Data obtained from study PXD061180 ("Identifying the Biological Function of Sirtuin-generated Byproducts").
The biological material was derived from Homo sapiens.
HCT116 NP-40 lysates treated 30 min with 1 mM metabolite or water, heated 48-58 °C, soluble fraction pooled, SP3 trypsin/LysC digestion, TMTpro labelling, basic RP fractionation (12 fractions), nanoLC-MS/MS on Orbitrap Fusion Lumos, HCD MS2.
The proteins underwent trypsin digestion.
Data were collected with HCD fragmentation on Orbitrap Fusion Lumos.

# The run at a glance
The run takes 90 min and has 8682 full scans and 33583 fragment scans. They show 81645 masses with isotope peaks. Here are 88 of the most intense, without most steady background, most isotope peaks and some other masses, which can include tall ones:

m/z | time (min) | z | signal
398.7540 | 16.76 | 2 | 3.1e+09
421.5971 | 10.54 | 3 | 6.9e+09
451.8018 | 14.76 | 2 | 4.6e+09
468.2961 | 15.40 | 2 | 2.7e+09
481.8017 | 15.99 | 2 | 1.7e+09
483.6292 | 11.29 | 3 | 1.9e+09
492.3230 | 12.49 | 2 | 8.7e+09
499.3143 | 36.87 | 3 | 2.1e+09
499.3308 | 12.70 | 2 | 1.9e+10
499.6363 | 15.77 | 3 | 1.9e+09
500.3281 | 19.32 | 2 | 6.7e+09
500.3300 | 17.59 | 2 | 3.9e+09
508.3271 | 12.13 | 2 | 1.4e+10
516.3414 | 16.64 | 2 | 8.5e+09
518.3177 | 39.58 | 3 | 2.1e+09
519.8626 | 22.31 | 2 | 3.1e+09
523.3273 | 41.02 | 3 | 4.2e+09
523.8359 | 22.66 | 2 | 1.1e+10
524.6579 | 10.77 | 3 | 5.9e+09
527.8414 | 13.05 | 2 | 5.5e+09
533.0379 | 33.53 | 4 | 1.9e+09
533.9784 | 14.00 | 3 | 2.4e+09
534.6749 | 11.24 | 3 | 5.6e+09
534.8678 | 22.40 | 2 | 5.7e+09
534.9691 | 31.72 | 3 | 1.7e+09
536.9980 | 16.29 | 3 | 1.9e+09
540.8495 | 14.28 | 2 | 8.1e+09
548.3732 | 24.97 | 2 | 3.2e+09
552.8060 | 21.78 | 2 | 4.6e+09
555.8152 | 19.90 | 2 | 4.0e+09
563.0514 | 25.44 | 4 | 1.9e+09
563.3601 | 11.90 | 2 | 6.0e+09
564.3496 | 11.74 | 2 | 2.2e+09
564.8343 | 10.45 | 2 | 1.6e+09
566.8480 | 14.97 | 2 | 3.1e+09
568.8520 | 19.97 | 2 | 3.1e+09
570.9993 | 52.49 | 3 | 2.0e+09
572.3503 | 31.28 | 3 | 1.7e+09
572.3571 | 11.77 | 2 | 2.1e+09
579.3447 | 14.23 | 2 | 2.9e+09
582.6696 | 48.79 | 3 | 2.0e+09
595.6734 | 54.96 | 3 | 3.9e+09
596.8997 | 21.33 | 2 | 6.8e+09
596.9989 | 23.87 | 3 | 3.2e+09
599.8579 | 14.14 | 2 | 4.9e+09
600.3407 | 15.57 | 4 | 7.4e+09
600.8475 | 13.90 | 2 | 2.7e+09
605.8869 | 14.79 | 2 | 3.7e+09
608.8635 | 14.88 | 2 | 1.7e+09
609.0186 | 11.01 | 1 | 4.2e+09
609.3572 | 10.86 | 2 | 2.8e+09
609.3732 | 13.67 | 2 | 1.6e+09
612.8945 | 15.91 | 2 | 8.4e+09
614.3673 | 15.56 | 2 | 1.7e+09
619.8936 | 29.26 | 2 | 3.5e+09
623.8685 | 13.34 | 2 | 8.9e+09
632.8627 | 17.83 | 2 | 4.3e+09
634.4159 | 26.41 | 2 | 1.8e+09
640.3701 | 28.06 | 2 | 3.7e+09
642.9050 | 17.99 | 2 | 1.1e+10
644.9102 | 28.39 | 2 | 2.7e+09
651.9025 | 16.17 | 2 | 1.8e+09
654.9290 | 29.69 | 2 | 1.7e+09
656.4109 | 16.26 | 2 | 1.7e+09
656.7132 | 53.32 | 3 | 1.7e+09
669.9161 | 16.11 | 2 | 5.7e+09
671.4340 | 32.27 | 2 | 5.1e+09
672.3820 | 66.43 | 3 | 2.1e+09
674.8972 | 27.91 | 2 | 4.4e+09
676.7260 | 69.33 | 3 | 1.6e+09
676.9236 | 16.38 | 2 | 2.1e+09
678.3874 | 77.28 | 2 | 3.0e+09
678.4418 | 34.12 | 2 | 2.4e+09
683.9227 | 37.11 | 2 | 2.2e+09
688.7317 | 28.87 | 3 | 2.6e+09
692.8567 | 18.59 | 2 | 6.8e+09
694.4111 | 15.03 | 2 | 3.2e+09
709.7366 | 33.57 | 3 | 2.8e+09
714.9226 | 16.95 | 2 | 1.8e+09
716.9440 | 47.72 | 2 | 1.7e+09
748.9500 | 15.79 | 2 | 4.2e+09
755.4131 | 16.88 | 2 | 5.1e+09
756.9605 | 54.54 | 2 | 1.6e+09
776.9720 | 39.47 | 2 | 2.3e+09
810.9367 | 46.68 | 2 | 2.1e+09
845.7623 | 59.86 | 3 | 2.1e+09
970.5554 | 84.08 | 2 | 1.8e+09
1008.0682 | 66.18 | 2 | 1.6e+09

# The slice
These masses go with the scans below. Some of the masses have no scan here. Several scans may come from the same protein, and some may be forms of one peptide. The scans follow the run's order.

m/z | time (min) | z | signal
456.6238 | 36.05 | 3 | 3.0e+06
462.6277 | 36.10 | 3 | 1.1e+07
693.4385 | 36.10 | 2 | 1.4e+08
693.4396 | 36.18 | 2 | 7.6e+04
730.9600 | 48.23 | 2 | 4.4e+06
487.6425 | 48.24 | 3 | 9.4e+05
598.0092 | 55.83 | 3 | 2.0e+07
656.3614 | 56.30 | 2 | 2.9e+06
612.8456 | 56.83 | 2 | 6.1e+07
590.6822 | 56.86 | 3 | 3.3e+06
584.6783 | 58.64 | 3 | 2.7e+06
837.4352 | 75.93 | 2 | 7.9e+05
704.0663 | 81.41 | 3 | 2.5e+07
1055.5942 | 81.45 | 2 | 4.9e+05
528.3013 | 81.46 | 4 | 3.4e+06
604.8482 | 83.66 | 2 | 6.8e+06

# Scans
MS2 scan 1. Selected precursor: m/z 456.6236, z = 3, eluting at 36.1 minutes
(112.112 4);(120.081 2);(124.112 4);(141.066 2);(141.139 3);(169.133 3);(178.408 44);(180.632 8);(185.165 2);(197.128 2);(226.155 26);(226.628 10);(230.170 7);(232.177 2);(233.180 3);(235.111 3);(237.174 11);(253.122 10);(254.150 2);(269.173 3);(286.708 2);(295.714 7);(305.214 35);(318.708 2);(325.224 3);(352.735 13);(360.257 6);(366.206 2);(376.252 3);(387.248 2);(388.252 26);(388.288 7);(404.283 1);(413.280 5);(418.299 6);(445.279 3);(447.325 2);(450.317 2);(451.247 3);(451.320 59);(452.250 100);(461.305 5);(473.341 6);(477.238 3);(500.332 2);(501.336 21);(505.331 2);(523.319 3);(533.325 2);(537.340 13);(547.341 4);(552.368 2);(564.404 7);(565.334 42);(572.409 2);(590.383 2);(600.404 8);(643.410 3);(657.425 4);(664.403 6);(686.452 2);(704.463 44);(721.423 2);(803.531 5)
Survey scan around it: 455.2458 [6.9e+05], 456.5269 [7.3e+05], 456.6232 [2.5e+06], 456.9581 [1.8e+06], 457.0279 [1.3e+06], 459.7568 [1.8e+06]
Ranking:
  [TMTpro]-M[Oxidation]IVGT[Dehydrated]LK[TMTpro] (90%)
Source protein: U6 snRNA-associated Sm-like protein LSm8 (LSM8, O95777)
Assignments: 141.066 -> internal GT[Dehydrated]; 169.133 -> internal T[Dehydrated]L-CO; 197.128 -> internal T[Dehydrated]L; 254.150 -> internal GT[Dehydrated]L; 305.214 -> cleaved tag; 352.735 -> y4++; 451.320 -> y1; 452.250 -> b1; 501.336 -> b2-CH4SO; 537.340 -> a2; 564.404 -> y2; 565.334 -> b2; 600.404 -> b3-CH4SO; 657.425 -> b4-CH4SO; 664.403 -> b3; 686.452 -> y4-H2O; 704.463 -> y4; 721.423 -> b4; 803.531 -> y5

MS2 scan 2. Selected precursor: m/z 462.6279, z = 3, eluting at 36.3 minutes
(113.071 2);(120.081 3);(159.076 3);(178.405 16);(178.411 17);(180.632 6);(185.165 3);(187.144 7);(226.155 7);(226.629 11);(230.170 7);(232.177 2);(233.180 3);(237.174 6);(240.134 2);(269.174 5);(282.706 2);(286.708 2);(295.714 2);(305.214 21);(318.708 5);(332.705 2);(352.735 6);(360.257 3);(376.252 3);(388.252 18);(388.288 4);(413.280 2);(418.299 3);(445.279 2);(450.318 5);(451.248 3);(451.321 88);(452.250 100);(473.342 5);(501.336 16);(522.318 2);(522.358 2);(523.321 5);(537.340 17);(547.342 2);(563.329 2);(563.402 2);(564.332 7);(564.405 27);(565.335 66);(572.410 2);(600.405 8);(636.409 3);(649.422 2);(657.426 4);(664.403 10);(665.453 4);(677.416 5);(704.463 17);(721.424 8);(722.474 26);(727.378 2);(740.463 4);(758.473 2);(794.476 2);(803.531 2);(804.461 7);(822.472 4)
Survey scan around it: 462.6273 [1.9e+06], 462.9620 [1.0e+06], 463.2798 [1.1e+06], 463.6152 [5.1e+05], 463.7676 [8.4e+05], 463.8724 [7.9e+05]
Against scan 1, the neutral mass is about 18.01 Da heavier. Shared peaks include scan 1's b1, b2, b3, b4, y1 and y2. Moved by the same mass: scan 1's y4 to 722.474.
Ranking:
  [TMTpro]-M[Oxidation]IVGTLK[TMTpro] (99%)
Source protein: U6 snRNA-associated Sm-like protein LSm8 (LSM8, O95777)
Assignments: 159.076 -> internal GT; 282.706 -> y2++; 305.214 -> cleaved tag; 352.735 -> y4-H2O++; 451.321 -> y1; 452.250 -> b1; 501.336 -> b2-CH4SO; 537.340 -> a2; 564.405 -> y2; 565.335 -> b2; 600.405 -> b3-CH4SO; 636.409 -> a3; 657.426 -> b4-CH4SO; 664.403 -> b3; 665.453 -> y3; 704.463 -> y4-H2O; 721.424 -> b4; 722.474 -> y4; 758.473 -> b5-CH4SO; 794.476 -> a5; 803.531 -> y5-H2O; 804.461 -> b5-H2O; 822.472 -> b5

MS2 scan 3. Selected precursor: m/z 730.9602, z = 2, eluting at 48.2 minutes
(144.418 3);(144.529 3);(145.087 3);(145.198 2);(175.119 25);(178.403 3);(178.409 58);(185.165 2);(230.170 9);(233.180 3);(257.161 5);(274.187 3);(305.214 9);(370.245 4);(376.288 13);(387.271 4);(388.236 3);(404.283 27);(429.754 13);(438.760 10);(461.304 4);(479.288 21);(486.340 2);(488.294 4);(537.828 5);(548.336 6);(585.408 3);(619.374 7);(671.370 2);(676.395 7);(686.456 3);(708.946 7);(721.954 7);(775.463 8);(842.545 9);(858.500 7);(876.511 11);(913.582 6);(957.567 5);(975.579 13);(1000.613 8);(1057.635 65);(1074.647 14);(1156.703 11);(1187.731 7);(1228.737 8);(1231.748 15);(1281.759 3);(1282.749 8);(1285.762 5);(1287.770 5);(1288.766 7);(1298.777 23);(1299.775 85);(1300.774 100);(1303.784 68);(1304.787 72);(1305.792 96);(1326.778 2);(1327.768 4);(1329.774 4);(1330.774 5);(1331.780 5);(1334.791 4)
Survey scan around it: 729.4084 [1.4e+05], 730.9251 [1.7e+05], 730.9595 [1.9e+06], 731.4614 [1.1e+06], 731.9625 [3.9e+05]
Ranking:
  [TMTpro]-VGSAGVTVVIVR (99%)
Source protein: Phosphoserine aminotransferase (PSAT1, Q9Y617)
Assignments: 175.119 -> y1; 257.161 -> y2-NH3; 274.187 -> y2; 305.214 -> cleaved tag; 370.245 -> y3-NH3; 376.288 -> a1; 387.271 -> y3; 404.283 -> b1; 461.304 -> b2; 486.340 -> y4; 548.336 -> b3; 585.408 -> y5; 619.374 -> b4; 676.395 -> b5; 686.456 -> y6; 721.954 -> parent-H2O++; 775.463 -> b6; 842.545 -> y8; 858.500 -> b7-H2O; 876.511 -> b7; 913.582 -> y9; 957.567 -> b8-H2O; 975.579 -> b8; 1000.613 -> y10; 1057.635 -> y11; 1074.647 -> b9; 1187.731 -> b10

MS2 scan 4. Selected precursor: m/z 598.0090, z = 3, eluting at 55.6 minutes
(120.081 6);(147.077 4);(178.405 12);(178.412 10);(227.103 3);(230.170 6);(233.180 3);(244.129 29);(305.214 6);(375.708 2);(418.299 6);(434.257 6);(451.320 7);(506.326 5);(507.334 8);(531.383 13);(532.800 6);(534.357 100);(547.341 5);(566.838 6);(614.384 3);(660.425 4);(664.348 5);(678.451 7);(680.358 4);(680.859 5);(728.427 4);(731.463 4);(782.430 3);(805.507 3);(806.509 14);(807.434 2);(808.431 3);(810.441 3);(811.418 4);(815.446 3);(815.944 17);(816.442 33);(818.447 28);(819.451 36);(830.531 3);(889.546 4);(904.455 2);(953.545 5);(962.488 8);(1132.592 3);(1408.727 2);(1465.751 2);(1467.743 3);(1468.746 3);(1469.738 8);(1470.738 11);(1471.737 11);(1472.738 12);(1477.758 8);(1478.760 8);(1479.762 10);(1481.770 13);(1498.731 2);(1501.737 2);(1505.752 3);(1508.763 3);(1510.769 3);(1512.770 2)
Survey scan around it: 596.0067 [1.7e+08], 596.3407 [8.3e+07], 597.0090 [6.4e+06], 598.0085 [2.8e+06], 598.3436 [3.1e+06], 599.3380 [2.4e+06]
Ranking:
  [TMTpro]-ELLAVPDNYK[TMTpro] and a sodium ion in place of a proton (+21.982 Da), position not fixed by the fragments (40%)
Source protein: Phosphoserine aminotransferase (PSAT1, Q9Y617), if the peptide is right
Assignments: 305.214 -> cleaved tag; 434.257 -> b1; 451.320 -> y1; 547.341 -> b2; 614.384 -> y2; 660.425 -> b3; 728.427 -> y3; 731.463 -> b4; 830.531 -> b5; 962.488 -> y5; 1132.592 -> y7

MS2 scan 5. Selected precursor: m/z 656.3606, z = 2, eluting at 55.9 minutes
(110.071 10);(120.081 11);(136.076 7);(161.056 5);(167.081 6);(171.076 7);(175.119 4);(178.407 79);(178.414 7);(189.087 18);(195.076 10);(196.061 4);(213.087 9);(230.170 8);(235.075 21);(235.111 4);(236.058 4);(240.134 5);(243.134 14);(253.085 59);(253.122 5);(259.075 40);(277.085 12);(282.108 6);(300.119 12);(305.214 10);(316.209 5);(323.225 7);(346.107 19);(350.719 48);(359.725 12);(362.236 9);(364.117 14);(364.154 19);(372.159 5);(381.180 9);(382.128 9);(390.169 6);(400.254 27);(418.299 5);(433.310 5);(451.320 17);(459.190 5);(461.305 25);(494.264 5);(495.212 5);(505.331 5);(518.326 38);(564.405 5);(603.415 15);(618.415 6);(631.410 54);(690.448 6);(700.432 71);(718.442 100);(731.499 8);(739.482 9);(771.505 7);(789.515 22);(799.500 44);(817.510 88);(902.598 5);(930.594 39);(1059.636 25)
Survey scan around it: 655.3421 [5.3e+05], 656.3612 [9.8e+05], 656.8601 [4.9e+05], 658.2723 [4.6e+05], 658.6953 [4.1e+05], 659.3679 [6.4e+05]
Ranking:
  [TMTpro]-GVGISVLEM[Oxidation]S (99%)
Source protein: Phosphoserine aminotransferase (PSAT1, Q9Y617)
Assignments: 189.087 -> y2-CH4SO; 235.075 -> y2-H2O; 243.134 -> internal LE; 253.085 -> y2; 259.075 -> internal EM[Oxidation]-H2O; 277.085 -> internal EM[Oxidation]; 305.214 -> cleaved tag; 362.236 -> b1; 364.117 -> y3-H2O; 372.159 -> internal LEM[Oxidation]-H2O; 382.128 -> y3; 390.169 -> internal LEM[Oxidation]; 433.310 -> a2; 461.305 -> b2; 495.212 -> y4; 518.326 -> b3; 603.415 -> a4; 631.410 -> b4; 690.448 -> a5; 700.432 -> b5-H2O; 718.442 -> b5; 789.515 -> a6; 799.500 -> b6-H2O; 817.510 -> b6; 902.598 -> a7; 930.594 -> b7; 1059.636 -> b8

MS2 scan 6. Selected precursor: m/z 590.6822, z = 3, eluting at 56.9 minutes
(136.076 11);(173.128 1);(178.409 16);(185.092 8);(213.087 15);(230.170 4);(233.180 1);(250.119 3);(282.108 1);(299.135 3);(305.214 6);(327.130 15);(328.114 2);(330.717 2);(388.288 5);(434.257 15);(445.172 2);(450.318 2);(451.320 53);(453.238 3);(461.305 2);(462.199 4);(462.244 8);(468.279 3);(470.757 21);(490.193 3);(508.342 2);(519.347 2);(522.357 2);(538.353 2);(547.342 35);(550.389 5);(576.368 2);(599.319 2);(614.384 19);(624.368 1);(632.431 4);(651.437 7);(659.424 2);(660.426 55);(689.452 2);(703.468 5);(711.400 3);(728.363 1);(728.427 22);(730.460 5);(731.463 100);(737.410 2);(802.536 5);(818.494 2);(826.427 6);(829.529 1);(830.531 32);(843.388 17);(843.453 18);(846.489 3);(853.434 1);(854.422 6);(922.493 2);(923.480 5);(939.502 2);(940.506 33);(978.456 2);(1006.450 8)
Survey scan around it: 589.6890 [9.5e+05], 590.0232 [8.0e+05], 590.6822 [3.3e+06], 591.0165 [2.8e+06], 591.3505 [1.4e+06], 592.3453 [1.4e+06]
Ranking:
  [TMTpro]-ELLAVPDNYK[TMTpro] (99%)
Source protein: Phosphoserine aminotransferase (PSAT1, Q9Y617)
Assignments: 136.076 -> Y immonium; 185.092 -> internal PD-CO; 213.087 -> internal PD; 305.214 -> cleaved tag; 327.130 -> internal PDN; 434.257 -> b1; 451.320 -> y1; 462.244 -> y5-NH3++; 470.757 -> y5++; 490.193 -> internal PDNY; 519.347 -> a2; 547.342 -> b2; 614.384 -> y2; 632.431 -> a3; 660.426 -> b3; 703.468 -> a4; 711.400 -> y3-NH3; 728.427 -> y3; 731.463 -> b4; 802.536 -> a5; 826.427 -> y4-NH3; 830.531 -> b5; 843.453 -> y4; 922.493 -> y5-H2O; 923.480 -> y5-NH3; 940.506 -> y5

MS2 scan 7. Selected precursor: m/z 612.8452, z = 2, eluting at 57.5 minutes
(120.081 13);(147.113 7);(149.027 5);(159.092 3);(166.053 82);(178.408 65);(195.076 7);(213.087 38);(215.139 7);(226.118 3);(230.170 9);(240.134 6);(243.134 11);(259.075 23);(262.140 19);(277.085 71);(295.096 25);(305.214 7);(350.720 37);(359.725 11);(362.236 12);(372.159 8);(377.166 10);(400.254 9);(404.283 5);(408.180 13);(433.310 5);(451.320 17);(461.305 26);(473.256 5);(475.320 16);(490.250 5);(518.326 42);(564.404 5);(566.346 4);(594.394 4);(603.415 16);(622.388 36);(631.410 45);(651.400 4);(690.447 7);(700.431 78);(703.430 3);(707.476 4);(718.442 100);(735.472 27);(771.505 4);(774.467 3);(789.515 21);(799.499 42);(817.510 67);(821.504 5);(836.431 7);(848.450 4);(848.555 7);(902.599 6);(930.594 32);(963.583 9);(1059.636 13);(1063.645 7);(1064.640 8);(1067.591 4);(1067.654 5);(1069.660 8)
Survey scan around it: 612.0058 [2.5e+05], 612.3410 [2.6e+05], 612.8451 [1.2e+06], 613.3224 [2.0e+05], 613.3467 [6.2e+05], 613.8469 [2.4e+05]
Compared with scan 5, the neutral mass is about 87.03 Da lighter. Shared peaks include that scan's b1, b2, b3, b4, b5, b6, b7 and b8. Shifted by that mass: scan 5's y2 to 166.053 (y1 here), y3 to 295.096 (y2 here), y4 to 408.180 (y3 here).
Ranking:
  [TMTpro]-GVGISVLEM[Oxidation] (99%)
Source protein: Phosphoserine aminotransferase (PSAT1, Q9Y617)
Assignments: 166.053 -> y1; 215.139 -> internal LE-CO; 243.134 -> internal LE; 277.085 -> y2-H2O; 295.096 -> y2; 305.214 -> cleaved tag; 362.236 -> b1; 408.180 -> y3; 433.310 -> a2; 461.305 -> b2; 518.326 -> b3; 603.415 -> a4; 631.410 -> b4; 690.447 -> a5; 700.431 -> b5-H2O; 718.442 -> b5; 789.515 -> a6; 799.499 -> b6-H2O; 817.510 -> b6; 902.599 -> a7; 930.594 -> b7; 1059.636 -> b8

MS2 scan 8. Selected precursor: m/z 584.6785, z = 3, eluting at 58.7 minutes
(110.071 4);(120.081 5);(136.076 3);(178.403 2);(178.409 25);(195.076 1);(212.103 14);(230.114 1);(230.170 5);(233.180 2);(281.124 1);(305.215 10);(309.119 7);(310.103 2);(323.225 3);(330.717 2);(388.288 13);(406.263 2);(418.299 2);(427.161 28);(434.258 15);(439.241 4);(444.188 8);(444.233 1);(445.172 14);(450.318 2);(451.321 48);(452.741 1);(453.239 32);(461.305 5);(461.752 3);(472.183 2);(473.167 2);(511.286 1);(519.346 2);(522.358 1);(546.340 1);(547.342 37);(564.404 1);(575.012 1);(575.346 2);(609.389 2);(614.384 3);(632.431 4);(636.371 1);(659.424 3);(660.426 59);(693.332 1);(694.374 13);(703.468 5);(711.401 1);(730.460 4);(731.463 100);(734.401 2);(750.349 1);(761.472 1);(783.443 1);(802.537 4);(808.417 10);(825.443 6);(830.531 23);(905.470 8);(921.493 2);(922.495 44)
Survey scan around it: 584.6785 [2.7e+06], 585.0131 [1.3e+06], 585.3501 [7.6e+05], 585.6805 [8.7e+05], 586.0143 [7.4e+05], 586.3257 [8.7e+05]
Relative to scan 6, this peptide measures about 18.01 Da lighter. The peaks in common include scan 6's b1, b2, b3, b4, b5, y1 and y2. Moved by the same mass, divided by the ion's charge: that scan's y4 to 825.443, y5 to 922.495, y5++ to 461.752.
Ranking:
  [TMTpro]-ELLAVPD[Dehydrated]NYK[TMTpro] (90%)
Source protein: Phosphoserine aminotransferase (PSAT1, Q9Y617)
Assignments: 136.076 -> Y immonium; 195.076 -> internal PD[Dehydrated]; 305.215 -> cleaved tag; 309.119 -> internal PD[Dehydrated]N; 406.263 -> a1; 434.258 -> b1; 451.321 -> y1; 453.239 -> y5-NH3++; 461.752 -> y5++; 472.183 -> internal PD[Dehydrated]NY; 511.286 -> y6++; 519.346 -> a2; 547.342 -> b2; 614.384 -> y2; 632.431 -> a3; 660.426 -> b3; 703.468 -> a4; 711.401 -> y3-NH3; 731.463 -> b4; 802.537 -> a5; 808.417 -> y4-NH3; 825.443 -> y4; 830.531 -> b5; 905.470 -> y5-NH3; 922.495 -> y5

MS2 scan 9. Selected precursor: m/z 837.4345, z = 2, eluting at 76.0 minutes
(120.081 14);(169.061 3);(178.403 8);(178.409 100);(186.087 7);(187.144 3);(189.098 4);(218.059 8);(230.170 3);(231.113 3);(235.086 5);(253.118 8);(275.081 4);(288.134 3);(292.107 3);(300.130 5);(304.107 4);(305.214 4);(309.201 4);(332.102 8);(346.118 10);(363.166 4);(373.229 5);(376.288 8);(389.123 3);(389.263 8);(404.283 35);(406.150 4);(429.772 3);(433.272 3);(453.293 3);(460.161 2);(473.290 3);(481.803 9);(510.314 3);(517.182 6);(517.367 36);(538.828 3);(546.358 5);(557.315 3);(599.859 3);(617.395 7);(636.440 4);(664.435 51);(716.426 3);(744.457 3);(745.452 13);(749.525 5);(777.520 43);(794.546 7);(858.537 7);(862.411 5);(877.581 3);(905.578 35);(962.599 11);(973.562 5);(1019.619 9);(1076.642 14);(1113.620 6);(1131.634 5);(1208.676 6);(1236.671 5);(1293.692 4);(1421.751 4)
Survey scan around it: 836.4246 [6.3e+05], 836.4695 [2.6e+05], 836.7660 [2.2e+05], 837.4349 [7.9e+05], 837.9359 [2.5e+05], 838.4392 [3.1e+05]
Ranking:
  [TMTpro]-VIFLQGGGC[Carbamidomethyl]GQFS (99%)
Source protein: Phosphoserine aminotransferase (PSAT1, Q9Y617)
Assignments: 120.081 -> F immonium; 186.087 -> internal QG; 218.059 -> internal GC[Carbamidomethyl]; 253.118 -> y2; 275.081 -> internal GGC[Carbamidomethyl]; 300.130 -> internal QGGG; 305.214 -> cleaved tag; 332.102 -> internal GGGC[Carbamidomethyl]; 346.118 -> internal C[Carbamidomethyl]GQ; 363.166 -> y3-H2O; 376.288 -> a1; 404.283 -> b1; 517.367 -> b2; 636.440 -> a3; 664.435 -> b3; 749.525 -> a4; 777.520 -> b4; 877.581 -> a5; 905.578 -> b5; 962.599 -> b6; 1019.619 -> b7; 1076.642 -> b8; 1208.676 -> a9; 1236.671 -> b9; 1293.692 -> b10; 1421.751 -> b11

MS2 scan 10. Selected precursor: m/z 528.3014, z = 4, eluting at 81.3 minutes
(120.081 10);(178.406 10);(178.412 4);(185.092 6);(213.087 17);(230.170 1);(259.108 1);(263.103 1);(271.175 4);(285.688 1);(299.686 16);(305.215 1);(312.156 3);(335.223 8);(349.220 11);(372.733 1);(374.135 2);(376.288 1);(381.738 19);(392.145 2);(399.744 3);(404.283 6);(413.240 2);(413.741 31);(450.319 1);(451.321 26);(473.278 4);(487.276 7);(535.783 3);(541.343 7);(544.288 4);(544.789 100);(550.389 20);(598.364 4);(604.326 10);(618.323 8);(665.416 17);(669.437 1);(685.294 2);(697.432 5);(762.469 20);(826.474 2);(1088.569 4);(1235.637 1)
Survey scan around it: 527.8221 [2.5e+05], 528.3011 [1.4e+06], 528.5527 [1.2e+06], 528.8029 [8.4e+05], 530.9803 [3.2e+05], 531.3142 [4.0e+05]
Ranking:
  [TMTpro]-VHGVEFDFIPDVK[TMTpro] (99%)
Source protein: Phosphoserine aminotransferase (PSAT1, Q9Y617)
Assignments: 120.081 -> F immonium; 185.092 -> internal PD-CO; 213.087 -> internal PD; 263.103 -> internal FD; 271.175 -> b2++; 299.686 -> b3++; 305.215 -> cleaved tag; 312.156 -> internal PDV; 349.220 -> b4++; 372.733 -> y4-H2O++; 374.135 -> internal EFD-H2O; 376.288 -> a1; 381.738 -> y4++; 392.145 -> internal EFD; 404.283 -> b1; 413.741 -> b5++; 451.321 -> y1; 487.276 -> b6++; 535.783 -> b7-H2O++; 541.343 -> b2; 544.789 -> b7++; 550.389 -> y2; 598.364 -> b3; 618.323 -> b8++; 665.416 -> y3; 669.437 -> a4; 697.432 -> b4; 762.469 -> y4; 826.474 -> b5; 1088.569 -> b7; 1235.637 -> b8

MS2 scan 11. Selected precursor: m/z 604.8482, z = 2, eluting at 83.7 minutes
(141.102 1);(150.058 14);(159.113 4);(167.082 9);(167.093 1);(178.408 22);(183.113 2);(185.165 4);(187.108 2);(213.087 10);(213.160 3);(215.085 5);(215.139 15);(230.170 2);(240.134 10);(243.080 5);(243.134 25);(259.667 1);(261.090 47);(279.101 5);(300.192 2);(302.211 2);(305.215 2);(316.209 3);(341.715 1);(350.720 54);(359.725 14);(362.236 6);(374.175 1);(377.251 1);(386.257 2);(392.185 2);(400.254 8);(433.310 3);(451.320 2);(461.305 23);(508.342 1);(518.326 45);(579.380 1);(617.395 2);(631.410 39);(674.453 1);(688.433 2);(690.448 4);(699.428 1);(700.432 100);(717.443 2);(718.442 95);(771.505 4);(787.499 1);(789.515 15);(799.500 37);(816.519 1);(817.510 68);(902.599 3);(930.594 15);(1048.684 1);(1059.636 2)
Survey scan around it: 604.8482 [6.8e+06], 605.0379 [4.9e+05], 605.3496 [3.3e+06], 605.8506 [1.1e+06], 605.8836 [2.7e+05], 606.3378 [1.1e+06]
Relative to scan 7, this peptide measures about 15.99 Da lighter. Shared peaks include that scan's b1, b2, b3, b4, b5, b6, b7 and b8. Shifted by that mass: scan 7's y1 to 150.058, y2 to 279.101, y3 to 392.185.
Ranking:
  [TMTpro]-GVGISVLEM (99%)
Source protein: Phosphoserine aminotransferase (PSAT1, Q9Y617)
Assignments: 150.058 -> y1; 159.113 -> internal SV-CO; 185.165 -> internal VL-CO; 187.108 -> internal SV; 213.160 -> internal VL; 215.139 -> internal LE-CO; 243.134 -> internal LE; 261.090 -> y2-H2O; 279.101 -> y2; 300.192 -> internal ISV; 305.215 -> cleaved tag; 362.236 -> b1; 374.175 -> y3-H2O; 392.185 -> y3; 433.310 -> a2; 461.305 -> b2; 518.326 -> b3; 631.410 -> b4; 690.448 -> a5; 700.432 -> b5-H2O; 718.442 -> b5; 789.515 -> a6; 799.500 -> b6-H2O; 817.510 -> b6; 902.599 -> a7; 930.594 -> b7; 1059.636 -> b8

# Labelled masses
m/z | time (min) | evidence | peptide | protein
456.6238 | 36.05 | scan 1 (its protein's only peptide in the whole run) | [TMTpro]-M[Oxidation]IVGT[Dehydrated]LK[TMTpro] | LSM8 (rests on one peptide)
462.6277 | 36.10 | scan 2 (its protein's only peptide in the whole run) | [TMTpro]-M[Oxidation]IVGTLK[TMTpro] | LSM8 (rests on one peptide)
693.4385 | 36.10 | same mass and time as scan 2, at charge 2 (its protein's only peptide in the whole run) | [TMTpro]-M[Oxidation]IVGTLK[TMTpro] | LSM8 (rests on one peptide)
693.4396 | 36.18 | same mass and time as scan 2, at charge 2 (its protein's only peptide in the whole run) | [TMTpro]-M[Oxidation]IVGTLK[TMTpro] | LSM8 (rests on one peptide)
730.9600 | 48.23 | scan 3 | [TMTpro]-VGSAGVTVVIVR | PSAT1
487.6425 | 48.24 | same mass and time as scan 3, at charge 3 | [TMTpro]-VGSAGVTVVIVR | PSAT1
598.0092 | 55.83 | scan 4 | [TMTpro]-ELLAVPDNYK[TMTpro] + a sodium ion in place of a proton (+21.982 Da) (site open) (only a guess) | PSAT1, if the peptide is right
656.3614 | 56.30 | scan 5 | [TMTpro]-GVGISVLEM[Oxidation]S | PSAT1
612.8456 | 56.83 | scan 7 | [TMTpro]-GVGISVLEM[Oxidation] | PSAT1
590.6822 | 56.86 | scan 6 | [TMTpro]-ELLAVPDNYK[TMTpro] | PSAT1
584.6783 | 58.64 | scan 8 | [TMTpro]-ELLAVPD[Dehydrated]NYK[TMTpro] | PSAT1
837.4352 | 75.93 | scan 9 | [TMTpro]-VIFLQGGGC[Carbamidomethyl]GQFS | PSAT1
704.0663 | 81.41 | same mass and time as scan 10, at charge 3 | [TMTpro]-VHGVEFDFIPDVK[TMTpro] | PSAT1
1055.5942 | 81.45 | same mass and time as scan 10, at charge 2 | [TMTpro]-VHGVEFDFIPDVK[TMTpro] | PSAT1
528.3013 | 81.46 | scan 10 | [TMTpro]-VHGVEFDFIPDVK[TMTpro] | PSAT1
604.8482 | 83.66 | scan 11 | [TMTpro]-GVGISVLEM | PSAT1

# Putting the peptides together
- Scans 3, 5, 6, 7, 8, 9, 10 and 11: 6 peptides of Phosphoserine aminotransferase (PSAT1, Q9Y617). These scans cover residues 34-43, 62-84, 157-169 and 202-213 of its 370 residues. Scan 4 may belong here too.